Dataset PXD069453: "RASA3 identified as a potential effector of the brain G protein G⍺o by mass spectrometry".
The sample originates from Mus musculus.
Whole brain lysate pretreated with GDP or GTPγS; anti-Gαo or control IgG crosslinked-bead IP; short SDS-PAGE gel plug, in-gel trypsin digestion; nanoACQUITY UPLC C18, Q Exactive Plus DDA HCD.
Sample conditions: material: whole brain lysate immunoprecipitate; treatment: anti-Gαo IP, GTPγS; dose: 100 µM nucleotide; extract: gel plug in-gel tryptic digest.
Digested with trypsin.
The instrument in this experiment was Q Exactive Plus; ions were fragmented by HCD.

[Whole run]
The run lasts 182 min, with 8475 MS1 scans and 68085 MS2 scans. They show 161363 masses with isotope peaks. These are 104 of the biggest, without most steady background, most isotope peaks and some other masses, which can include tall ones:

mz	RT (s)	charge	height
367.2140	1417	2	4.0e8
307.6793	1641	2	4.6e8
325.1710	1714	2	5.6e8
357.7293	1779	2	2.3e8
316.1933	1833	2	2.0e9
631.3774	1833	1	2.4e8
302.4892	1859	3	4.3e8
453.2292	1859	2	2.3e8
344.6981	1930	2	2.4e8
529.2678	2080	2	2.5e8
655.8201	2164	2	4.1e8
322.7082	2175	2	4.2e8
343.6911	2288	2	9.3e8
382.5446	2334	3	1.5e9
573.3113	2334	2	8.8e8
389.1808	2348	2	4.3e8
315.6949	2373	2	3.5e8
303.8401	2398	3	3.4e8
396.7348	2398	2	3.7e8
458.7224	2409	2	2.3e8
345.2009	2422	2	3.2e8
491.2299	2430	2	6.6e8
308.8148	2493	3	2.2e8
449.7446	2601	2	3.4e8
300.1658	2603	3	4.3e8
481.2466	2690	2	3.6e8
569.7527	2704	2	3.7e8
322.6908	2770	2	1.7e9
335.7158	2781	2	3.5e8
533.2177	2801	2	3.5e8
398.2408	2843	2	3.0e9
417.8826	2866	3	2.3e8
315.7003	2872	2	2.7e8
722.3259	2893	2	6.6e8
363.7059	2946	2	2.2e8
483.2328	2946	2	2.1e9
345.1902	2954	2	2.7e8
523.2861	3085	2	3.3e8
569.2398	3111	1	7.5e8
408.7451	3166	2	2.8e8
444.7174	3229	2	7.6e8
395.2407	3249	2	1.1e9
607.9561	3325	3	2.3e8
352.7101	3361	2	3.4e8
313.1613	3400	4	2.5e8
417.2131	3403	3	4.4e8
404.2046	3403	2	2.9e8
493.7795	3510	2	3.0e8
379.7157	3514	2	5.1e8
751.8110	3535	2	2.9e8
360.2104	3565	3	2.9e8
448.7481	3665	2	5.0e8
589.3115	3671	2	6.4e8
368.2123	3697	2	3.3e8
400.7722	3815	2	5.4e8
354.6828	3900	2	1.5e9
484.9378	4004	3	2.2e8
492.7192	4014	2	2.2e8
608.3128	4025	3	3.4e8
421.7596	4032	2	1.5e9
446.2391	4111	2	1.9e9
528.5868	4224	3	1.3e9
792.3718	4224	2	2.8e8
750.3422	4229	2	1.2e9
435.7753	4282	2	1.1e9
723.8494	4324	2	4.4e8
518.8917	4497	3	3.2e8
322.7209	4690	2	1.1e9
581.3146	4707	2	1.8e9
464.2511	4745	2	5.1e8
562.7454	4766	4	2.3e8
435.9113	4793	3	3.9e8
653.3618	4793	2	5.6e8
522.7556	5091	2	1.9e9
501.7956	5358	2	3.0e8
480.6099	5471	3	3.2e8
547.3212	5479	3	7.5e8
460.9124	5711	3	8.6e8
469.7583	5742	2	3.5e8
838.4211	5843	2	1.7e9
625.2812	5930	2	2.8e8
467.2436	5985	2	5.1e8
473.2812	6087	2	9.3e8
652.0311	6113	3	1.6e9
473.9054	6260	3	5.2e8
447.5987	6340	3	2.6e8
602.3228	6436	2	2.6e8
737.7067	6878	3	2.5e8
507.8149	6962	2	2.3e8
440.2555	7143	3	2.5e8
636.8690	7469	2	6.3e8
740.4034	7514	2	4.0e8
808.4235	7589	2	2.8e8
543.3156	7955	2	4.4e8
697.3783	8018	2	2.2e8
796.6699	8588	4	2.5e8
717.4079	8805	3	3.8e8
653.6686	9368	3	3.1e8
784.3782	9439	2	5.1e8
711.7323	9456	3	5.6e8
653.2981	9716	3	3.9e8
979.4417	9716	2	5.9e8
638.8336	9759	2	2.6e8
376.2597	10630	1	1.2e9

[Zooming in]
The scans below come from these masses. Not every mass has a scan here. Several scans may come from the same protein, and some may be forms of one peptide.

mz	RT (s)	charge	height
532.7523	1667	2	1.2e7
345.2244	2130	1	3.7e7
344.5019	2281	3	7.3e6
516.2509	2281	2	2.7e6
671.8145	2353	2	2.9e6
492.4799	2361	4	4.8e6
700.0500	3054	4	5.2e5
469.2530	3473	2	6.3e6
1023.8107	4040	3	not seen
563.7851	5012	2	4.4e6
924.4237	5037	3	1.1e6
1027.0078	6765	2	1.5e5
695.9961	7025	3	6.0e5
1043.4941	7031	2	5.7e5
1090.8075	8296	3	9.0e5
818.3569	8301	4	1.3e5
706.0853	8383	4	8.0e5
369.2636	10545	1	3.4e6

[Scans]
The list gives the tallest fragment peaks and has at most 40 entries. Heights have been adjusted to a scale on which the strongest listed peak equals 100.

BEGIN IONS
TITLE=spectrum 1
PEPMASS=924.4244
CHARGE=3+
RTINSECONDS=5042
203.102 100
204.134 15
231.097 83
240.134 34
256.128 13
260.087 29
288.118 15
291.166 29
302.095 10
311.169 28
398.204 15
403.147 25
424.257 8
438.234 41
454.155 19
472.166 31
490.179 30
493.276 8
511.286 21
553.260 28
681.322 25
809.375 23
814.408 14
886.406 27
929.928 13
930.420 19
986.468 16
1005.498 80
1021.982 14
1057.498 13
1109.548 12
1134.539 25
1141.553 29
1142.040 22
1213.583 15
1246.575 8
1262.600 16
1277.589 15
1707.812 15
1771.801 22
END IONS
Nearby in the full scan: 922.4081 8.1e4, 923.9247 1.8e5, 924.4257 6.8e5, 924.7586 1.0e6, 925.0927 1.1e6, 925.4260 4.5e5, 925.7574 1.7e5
Candidate: TEGDSPAAALSPQM[+15.9949]HQEPVQQDFSGK
Assignment confidence: 0.99
Alternatives: -
Assignments:
| m/z | ion |
|---|---|
| 203.102 | a2 |
| 231.097 | b2 |
| 1005.498 | y9 |
| 438.234 | y4 |
| 240.134 | internal PAA |
| 472.166 | b5-H2O |
| 490.179 | b5 |
| 291.166 | y3 |
| 260.087 | internal GDS |
| 1141.553 | y21^2 |
| 553.260 | y5 |
| 311.169 | internal PAAA |
| 886.406 | y15^2 |
| 1134.539 | y10 |
| 403.147 | b4 |
| 681.322 | y6 |
| 809.375 | y7 |
| 1771.801 | y15 |
| 511.286 | internal PAAALS |
| 1262.600 | y11 |
| 986.468 | y17^2 |
| 1707.812 | y15-CH4SO |
| 288.118 | b3 |
| 204.134 | y2 |
| 1021.982 | y18^2 |
| 1057.498 | y19^2 |
| 929.928 | y16^2 |
| 256.128 | internal SPA |
| 1109.548 | y21-CH4SO^2 |
| 302.095 | internal EGD |
| 424.257 | internal PAAAL |

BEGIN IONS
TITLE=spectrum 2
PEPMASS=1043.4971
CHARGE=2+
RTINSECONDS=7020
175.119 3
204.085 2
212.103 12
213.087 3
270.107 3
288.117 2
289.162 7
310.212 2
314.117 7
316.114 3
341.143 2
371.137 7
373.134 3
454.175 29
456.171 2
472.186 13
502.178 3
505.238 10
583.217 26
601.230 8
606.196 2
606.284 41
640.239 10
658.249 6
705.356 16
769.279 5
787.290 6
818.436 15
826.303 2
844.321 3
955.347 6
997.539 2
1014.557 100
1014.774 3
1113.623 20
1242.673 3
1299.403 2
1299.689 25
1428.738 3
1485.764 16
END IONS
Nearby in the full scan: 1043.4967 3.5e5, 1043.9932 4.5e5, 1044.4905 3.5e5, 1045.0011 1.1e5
Candidate: [-17.0265]-QMAGTEGEGEVPVLVTSENR
Assignment confidence: 0.90
Alternatives: -
Assignments:
| m/z | ion |
|---|---|
| 1014.557 | y9 |
| 606.284 | y5 |
| 454.175 | b5-H2O |
| 583.217 | b6-H2O |
| 1299.689 | y12 |
| 1113.623 | y10 |
| 705.356 | y6 |
| 1485.764 | y14 |
| 818.436 | y7 |
| 472.186 | b5 |
| 505.238 | y4 |
| 640.239 | b7-H2O |
| 601.230 | b6 |
| 289.162 | y2 |
| 314.117 | b3 |
| 371.137 | b4 |
| 955.347 | b10-H2O |
| 658.249 | b7 |
| 787.290 | b8 |
| 769.279 | b8-H2O |
| 1242.673 | y11 |
| 316.114 | internal EGE |
| 270.107 | internal GTE-H2O |
| 373.134 | internal EGEG |
| 175.119 | y1 |
| 844.321 | b9 |
| 1428.738 | y13 |
| 826.303 | b9-H2O |
| 310.212 | internal PVL |
| 997.539 | y9-NH3 |
| 288.117 | internal GTE |

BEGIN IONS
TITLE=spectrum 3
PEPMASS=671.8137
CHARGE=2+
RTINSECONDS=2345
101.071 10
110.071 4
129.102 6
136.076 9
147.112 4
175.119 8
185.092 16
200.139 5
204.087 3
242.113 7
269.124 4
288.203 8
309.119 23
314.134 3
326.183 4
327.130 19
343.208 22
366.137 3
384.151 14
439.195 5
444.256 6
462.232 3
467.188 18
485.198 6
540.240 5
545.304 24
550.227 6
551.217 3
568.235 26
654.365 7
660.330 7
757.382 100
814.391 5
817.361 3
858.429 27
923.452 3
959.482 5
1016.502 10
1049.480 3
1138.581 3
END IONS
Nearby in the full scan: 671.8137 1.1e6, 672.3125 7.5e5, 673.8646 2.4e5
Candidate: [-17.0265]-QSQGTTPDTTPAR
Assignment confidence: 0.99
Alternatives: -
Assignments:
| m/z | ion |
|---|---|
| 757.382 | y7 |
| 858.429 | y8 |
| 568.235 | b6-H2O |
| 545.304 | y5 |
| 309.119 | b3-H2O |
| 343.208 | y3 |
| 327.130 | b3 |
| 467.188 | b5-H2O |
| 384.151 | b4 |
| 101.071 | Imm-Q |
| 1016.502 | y10 |
| 175.119 | y1 |
| 660.330 | y6 |
| 485.198 | b5 |
| 444.256 | y4 |
| 959.482 | y9 |
| 326.183 | y3-NH3 |
| 314.134 | internal TPD |
| 366.137 | b4-H2O |

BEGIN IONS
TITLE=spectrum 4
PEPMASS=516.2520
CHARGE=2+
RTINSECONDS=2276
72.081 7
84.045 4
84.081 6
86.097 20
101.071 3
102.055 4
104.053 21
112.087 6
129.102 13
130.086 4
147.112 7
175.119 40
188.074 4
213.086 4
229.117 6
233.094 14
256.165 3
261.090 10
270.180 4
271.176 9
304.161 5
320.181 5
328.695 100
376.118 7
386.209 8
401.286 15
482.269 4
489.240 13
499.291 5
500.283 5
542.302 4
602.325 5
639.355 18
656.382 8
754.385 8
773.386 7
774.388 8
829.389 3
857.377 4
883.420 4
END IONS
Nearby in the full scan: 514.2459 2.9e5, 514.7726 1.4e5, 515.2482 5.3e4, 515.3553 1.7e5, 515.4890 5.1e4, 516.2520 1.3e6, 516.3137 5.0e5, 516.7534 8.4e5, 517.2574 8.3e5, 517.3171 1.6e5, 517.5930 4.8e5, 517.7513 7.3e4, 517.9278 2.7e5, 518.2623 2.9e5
Candidate: MEDPVRER
Assignment confidence: 0.90
Alternatives: -
Assignments:
| m/z | ion |
|---|---|
| 328.695 | y5^2 |
| 175.119 | y1 |
| 104.053 | Imm-M |
| 639.355 | y5-NH3 |
| 233.094 | a2 |
| 261.090 | b2 |
| 386.209 | y6^2 |
| 656.382 | y5 |
| 754.385 | y6-NH3 |
| 376.118 | b3 |
| 72.081 | Imm-V |
| 112.087 | Imm-R-NH3 |
| 320.181 | y5-NH3^2 |
| 304.161 | y2 |
| 883.420 | y7-NH3 |
| 84.045 | Imm-E-H2O |
| 102.055 | Imm-E |
| 482.269 | internal PVRE |
| 213.086 | internal DP |
| 542.302 | y4-NH3 |
| 857.377 | b7 |
| 829.389 | a7 |

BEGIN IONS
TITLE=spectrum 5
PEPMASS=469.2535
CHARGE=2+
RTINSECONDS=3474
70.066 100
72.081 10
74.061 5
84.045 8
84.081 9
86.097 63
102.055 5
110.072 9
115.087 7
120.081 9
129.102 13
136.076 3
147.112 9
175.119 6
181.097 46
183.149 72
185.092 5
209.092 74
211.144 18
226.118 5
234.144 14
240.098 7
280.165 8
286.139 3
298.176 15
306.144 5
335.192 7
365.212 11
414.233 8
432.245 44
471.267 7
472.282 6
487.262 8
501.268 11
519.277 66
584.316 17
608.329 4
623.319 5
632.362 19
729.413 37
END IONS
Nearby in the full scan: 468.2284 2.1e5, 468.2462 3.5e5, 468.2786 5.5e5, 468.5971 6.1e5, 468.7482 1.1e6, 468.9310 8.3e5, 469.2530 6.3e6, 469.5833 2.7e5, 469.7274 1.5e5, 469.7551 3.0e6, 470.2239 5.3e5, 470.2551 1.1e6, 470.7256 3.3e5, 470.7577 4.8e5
Candidate: [-17.0265]-QPPISPTSK
Assignment confidence: 0.99
Alternatives: -
Assignments:
| m/z | ion |
|---|---|
| 70.066 | Imm-P |
| 209.092 | b2 |
| 183.149 | internal PI-CO |
| 519.277 | y5 |
| 86.097 | Imm-L/I |
| 181.097 | a2 |
| 432.245 | y4 |
| 729.413 | y7 |
| 632.362 | y6 |
| 211.144 | internal PI |
| 298.176 | internal PIS |
| 234.144 | y2 |
| 129.102 | y1-H2O |
| 365.212 | y7^2 |
| 501.268 | y5-H2O |
| 147.112 | y1 |
| 84.081 | Imm-K-NH3 |
| 84.045 | a1 |
| 414.233 | y4-H2O |
| 280.165 | internal PIS-H2O |
| 335.192 | y3 |
| 74.061 | Imm-T |
| 185.092 | internal SP |
| 306.144 | b3 |
| 286.139 | internal SPT |

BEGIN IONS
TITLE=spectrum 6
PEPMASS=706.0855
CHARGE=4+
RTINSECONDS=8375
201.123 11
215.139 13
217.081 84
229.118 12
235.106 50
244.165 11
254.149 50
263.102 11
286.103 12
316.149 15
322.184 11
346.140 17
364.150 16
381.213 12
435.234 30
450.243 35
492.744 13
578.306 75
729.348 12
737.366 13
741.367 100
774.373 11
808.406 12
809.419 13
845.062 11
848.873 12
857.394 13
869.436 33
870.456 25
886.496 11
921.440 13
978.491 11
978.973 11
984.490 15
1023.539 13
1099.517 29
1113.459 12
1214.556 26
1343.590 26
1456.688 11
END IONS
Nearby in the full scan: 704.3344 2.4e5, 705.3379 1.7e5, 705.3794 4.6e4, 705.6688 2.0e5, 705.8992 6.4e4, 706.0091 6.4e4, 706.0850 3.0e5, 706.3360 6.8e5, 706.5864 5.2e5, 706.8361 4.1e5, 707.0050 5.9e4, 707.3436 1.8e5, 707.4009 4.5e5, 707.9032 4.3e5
Candidate: TSTDFSEVIKQELEDN[+0.9840]DKYQQFR
Assignment confidence: 0.99
Alternatives: -
Assignments:
| m/z | ion |
|---|---|
| 741.367 | y5 |
| 217.081 | internal TD |
| 578.306 | y4 |
| 235.106 | internal FS |
| 450.243 | y3 |
| 435.234 | y6^2 |
| 1099.517 | y8 |
| 1214.556 | y9 |
| 1343.590 | y10 |
| 346.140 | internal TDF-H2O |
| 364.150 | internal TDF |
| 316.149 | internal SEV |
| 984.490 | y7 |
| 492.744 | y7^2 |
| 921.440 | y14^2 |
| 857.394 | y13^2 |
| 229.118 | internal EV |
| 848.873 | y13-NH3^2 |
| 263.102 | internal DF |
| 322.184 | y2 |
| 1456.688 | y11 |
| 201.123 | internal EV-CO |

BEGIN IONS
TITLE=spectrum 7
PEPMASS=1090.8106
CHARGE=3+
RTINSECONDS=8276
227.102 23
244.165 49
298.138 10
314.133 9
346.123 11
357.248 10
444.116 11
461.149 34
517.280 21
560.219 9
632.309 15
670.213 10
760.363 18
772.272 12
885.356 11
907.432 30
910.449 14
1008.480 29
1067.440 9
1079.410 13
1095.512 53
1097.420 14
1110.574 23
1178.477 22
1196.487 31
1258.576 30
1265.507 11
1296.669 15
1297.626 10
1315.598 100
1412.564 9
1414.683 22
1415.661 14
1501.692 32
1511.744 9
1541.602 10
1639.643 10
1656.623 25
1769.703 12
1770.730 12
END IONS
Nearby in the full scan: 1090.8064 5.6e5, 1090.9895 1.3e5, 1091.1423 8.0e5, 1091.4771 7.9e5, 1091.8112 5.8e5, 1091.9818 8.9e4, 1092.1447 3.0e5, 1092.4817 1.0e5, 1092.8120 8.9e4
Candidate: ESESSDHPPMVSEEDISVGYSTFQDC[+57.0215]LPK
Assignment confidence: 0.99
Alternatives: -
Assignments:
| m/z | ion |
|---|---|
| 1315.598 | y11 |
| 1095.512 | y9 |
| 244.165 | y2 |
| 461.149 | internal SEED |
| 1501.692 | y13 |
| 1196.487 | b11 |
| 1258.576 | y10 |
| 907.432 | y7 |
| 1008.480 | y8 |
| 1656.623 | b15 |
| 1178.477 | b11-H2O |
| 517.280 | y4 |
| 760.363 | y6 |
| 632.309 | y5 |
| 1097.420 | b10 |
| 1079.410 | b10-H2O |
| 772.272 | b7 |
| 1769.703 | b16 |
| 1265.507 | b12-H2O |
| 346.123 | b3 |
| 885.356 | b16^2 |
| 357.248 | y3 |
| 1541.602 | b14 |
| 1412.564 | b13 |

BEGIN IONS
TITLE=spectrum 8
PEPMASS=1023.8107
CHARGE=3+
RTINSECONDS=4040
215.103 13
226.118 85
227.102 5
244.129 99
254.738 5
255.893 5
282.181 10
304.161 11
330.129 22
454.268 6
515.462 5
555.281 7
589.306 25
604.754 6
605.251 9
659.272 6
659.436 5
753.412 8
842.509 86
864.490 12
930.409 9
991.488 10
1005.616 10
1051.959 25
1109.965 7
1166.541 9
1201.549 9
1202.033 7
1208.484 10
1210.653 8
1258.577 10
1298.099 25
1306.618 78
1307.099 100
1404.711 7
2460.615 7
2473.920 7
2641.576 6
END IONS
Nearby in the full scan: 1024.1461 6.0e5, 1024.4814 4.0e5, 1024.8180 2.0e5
Candidate: DVDKPLAIDKDSLAHQDTC[+57.0215]ENDREER
Assignment confidence: 0.90
Alternatives: -
Assignments:
| m/z | ion |
|---|---|
| 1306.618 | y22^2 |
| 1051.959 | y17^2 |
| 1298.099 | y22-NH3^2 |
| 589.306 | y4 |
| 330.129 | b3 |
| 215.103 | b2 |
| 304.161 | y2 |
| 282.181 | internal PLA |
| 1208.484 | y9 |
| 1201.549 | y20^2 |
| 605.251 | y9^2 iso1 |
| 930.409 | y15^2 |
| 1210.653 | b11 |
| 555.281 | b5 |
| 604.754 | y9^2 |
| 454.268 | internal DKPL |

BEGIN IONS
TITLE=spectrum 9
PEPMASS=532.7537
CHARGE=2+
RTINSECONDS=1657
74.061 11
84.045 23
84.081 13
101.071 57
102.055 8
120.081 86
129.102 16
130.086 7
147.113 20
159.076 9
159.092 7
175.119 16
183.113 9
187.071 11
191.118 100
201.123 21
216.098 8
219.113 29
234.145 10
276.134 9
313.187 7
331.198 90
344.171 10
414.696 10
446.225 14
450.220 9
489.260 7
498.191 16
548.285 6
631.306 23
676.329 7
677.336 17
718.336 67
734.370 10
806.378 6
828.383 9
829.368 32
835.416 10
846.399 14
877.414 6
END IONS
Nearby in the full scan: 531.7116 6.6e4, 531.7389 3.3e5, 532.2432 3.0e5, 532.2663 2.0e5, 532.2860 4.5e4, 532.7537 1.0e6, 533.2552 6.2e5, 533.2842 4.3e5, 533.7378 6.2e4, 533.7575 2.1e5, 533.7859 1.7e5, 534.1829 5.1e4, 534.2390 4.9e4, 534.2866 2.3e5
Candidate: AFQSGQDPSK
Assignment confidence: 0.99
Alternatives: -
Assignments:
| m/z | ion |
|---|---|
| 191.118 | a2 |
| 331.198 | y3 |
| 120.081 | Imm-F |
| 718.336 | y7 |
| 101.071 | Imm-Q |
| 829.368 | y8-NH3 |
| 219.113 | b2 |
| 84.045 | Imm-Q-NH3 |
| 631.306 | y6 |
| 147.113 | y1 |
| 129.102 | y1-H2O |
| 846.399 | y8 |
| 446.225 | y4 |
| 84.081 | Imm-K-NH3 |
| 234.145 | y2 |
| 414.696 | y8-H2O^2 |
| 276.134 | internal FQ |
| 828.383 | y8-H2O |
| 216.098 | internal QS |
| 313.187 | y3-H2O |
| 130.086 | y1-NH3 |

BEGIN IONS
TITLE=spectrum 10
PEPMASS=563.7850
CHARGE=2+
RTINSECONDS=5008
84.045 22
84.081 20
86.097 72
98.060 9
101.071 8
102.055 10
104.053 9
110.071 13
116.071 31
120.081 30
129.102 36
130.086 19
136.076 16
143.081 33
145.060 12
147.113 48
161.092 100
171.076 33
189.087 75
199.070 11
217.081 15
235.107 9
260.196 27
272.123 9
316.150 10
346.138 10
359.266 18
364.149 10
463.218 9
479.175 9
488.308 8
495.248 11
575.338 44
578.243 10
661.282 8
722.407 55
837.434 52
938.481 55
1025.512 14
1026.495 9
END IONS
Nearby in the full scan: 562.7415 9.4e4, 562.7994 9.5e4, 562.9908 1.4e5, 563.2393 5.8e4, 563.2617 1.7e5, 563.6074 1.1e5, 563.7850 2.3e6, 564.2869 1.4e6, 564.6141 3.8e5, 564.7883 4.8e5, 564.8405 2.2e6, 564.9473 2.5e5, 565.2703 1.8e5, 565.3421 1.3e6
Candidate: TSTDFSEVIK
Assignment confidence: 0.99
Alternatives: -
Assignments:
| m/z | ion |
|---|---|
| 161.092 | a2 |
| 189.087 | b2 |
| 86.097 | Imm-L/I |
| 938.481 | y8 |
| 722.407 | y6 |
| 837.434 | y7 |
| 147.113 | y1 |
| 575.338 | y5 |
| 129.102 | y1-H2O |
| 171.076 | b2-H2O |
| 120.081 | Imm-F |
| 260.196 | y2 |
| 84.045 | Imm-E-H2O |
| 84.081 | Imm-K-NH3 |
| 130.086 | y1-NH3 |
| 359.266 | y3 |
| 217.081 | internal TD |
| 1025.512 | y9 |
| 199.070 | internal TD-H2O |
| 346.138 | internal TDF-H2O |
| 364.149 | internal TDF |
| 102.055 | Imm-E |
| 316.150 | internal SEV |
| 235.107 | internal FS |
| 479.175 | internal DFSE |
| 272.123 | b3-H2O |
| 463.218 | internal FSEV |
| 488.308 | y4 |

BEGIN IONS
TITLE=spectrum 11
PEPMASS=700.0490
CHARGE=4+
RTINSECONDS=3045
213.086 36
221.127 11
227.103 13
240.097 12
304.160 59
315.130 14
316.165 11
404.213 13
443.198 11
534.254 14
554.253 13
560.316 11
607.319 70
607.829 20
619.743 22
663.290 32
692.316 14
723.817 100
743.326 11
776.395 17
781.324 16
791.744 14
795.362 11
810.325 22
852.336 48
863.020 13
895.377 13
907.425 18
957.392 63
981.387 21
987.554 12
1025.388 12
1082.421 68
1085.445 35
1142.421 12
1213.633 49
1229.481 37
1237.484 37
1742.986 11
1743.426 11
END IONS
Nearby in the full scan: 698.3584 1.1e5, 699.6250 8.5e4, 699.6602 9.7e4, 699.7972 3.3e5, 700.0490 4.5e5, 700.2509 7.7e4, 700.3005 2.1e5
Candidate: IPDEN[+0.9840]GHDRAEDPQDEQERMEER as its M+1 isotope
Assignment confidence: 0.60
Alternatives: -
Assignments:
| m/z | ion |
|---|---|
| 723.817 | y11^2 |
| 304.160 | y2 |
| 1085.445 | y17^2 |
| 781.324 | y12^2 |

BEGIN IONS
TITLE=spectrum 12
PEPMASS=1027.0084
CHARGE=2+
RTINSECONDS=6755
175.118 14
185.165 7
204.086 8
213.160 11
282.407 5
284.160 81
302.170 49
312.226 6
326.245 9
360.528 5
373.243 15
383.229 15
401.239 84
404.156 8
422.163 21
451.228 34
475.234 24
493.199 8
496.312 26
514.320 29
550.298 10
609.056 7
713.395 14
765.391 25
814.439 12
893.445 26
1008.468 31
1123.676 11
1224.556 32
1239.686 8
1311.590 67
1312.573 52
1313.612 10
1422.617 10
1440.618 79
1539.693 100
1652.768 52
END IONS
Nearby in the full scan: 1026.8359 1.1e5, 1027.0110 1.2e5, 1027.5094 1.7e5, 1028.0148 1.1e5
Candidate: TSLVIVESTDDQSQVFER
Assignment confidence: 0.99
Alternatives: -
Assignments:
| m/z | ion |
|---|---|
| 1539.693 | y13 |
| 401.239 | b4 |
| 284.160 | b3-H2O |
| 1440.618 | y12 |
| 1311.590 | y11 |
| 1652.768 | y14 |
| 302.170 | b3 |
| 451.228 | y3 |
| 1224.556 | y10 |
| 1008.468 | y8 |
| 514.320 | b5 |
| 893.445 | y7 |
| 496.312 | b5-H2O |
| 765.391 | y6 |
| 383.229 | b4-H2O |
| 373.243 | a4 |
| 175.118 | y1 |
| 213.160 | internal LV |
| 550.298 | y4 |
| 1422.617 | y12-H2O |
| 326.245 | internal LVI |
| 185.165 | internal LV-CO |
| 312.226 | internal VIV |

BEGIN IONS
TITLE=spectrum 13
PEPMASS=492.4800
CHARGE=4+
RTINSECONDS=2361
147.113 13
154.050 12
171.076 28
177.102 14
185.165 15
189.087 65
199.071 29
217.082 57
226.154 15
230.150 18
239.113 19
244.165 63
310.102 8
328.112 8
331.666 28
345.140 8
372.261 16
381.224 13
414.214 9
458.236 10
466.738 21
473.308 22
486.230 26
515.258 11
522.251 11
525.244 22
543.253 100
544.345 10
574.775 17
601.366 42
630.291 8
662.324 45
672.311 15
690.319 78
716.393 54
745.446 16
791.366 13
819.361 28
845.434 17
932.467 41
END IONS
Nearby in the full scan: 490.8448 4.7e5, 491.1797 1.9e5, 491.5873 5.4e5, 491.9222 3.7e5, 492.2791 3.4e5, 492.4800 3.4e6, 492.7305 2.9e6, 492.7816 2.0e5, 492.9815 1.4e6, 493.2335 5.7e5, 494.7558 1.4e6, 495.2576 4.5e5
Candidate: ERAEGFESESEDGATKPK
Assignment confidence: 0.99
Alternatives: -
Assignments:
| m/z | ion |
|---|---|
| 543.253 | b5 |
| 690.319 | b6 |
| 189.087 | internal ES-CO |
| 244.165 | y2 |
| 217.082 | internal ES |
| 716.393 | y7 |
| 662.324 | a6 |
| 601.366 | y6 |
| 932.467 | y9 |
| 199.071 | internal ES-H2O |
| 819.361 | b7 |
| 486.230 | b4 |
| 473.308 | y4 |
| 525.244 | b5-H2O |
| 466.738 | y9^2 |
| 230.150 | internal TK |
| 574.775 | y11^2 |
| 845.434 | y8 |
| 372.261 | y3 |
| 226.154 | y2-H2O |
| 672.311 | b6-H2O |
| 147.113 | y1 |
| 791.366 | a7 |
| 522.251 | y10-H2O^2 |
| 515.258 | a5 |
| 458.236 | a4 |
| 544.345 | y5 |
| 414.214 | y8-H2O^2 |
| 630.291 | y12-H2O^2 |
| 345.140 | internal DGAT |

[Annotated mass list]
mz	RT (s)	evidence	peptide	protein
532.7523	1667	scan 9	AFQSGQDPSK	Ank2
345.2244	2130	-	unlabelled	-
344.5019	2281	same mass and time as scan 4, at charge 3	MEDPVRER	Ank2
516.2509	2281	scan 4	MEDPVRER	Ank2
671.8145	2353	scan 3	[-17.0265]-QSQGTTPDTTPAR	Ank2
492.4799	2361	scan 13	ERAEGFESESEDGATKPK	Ank2
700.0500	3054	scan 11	IPDEN[+0.9840]GHDRAEDPQDEQERMEER as its M+1 isotope (uncertain)	Ank2, if the peptide is right
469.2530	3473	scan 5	[-17.0265]-QPPISPTSK	Ank2
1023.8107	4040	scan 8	DVDKPLAIDKDSLAHQDTC[+57.0215]ENDREER	Ank2
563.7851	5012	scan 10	TSTDFSEVIK	Ank2
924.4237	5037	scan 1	TEGDSPAAALSPQM[+15.9949]HQEPVQQDFSGK	Ank2
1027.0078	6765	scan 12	TSLVIVESTDDQSQVFER	Ank2
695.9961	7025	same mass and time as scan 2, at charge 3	[-17.0265]-QMAGTEGEGEVPVLVTSENR	Ank2
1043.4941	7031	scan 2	[-17.0265]-QMAGTEGEGEVPVLVTSENR	Ank2
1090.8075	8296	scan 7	ESESSDHPPMVSEEDISVGYSTFQDC[+57.0215]LPK	Ank2
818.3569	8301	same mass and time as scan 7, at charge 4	ESESSDHPPMVSEEDISVGYSTFQDC[+57.0215]LPK	Ank2
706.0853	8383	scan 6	TSTDFSEVIKQELEDN[+0.9840]DKYQQFR	Ank2
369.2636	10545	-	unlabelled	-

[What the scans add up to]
- Scans 1, 2, 3, 4, 5, 6, 7, 8, 9, 10, 12 and 13: 12 peptides of Ankyrin-2 (Ank2, Q8C8R3). These scans cover residues 1932-1940, 1956-1965, 2043-2050, 2095-2117, 2598-2617, 2760-2785, 3031-3043, 3372-3389, 3653-3707 and 3785-3802 of its 3898 residues. Scan 11 may belong here too.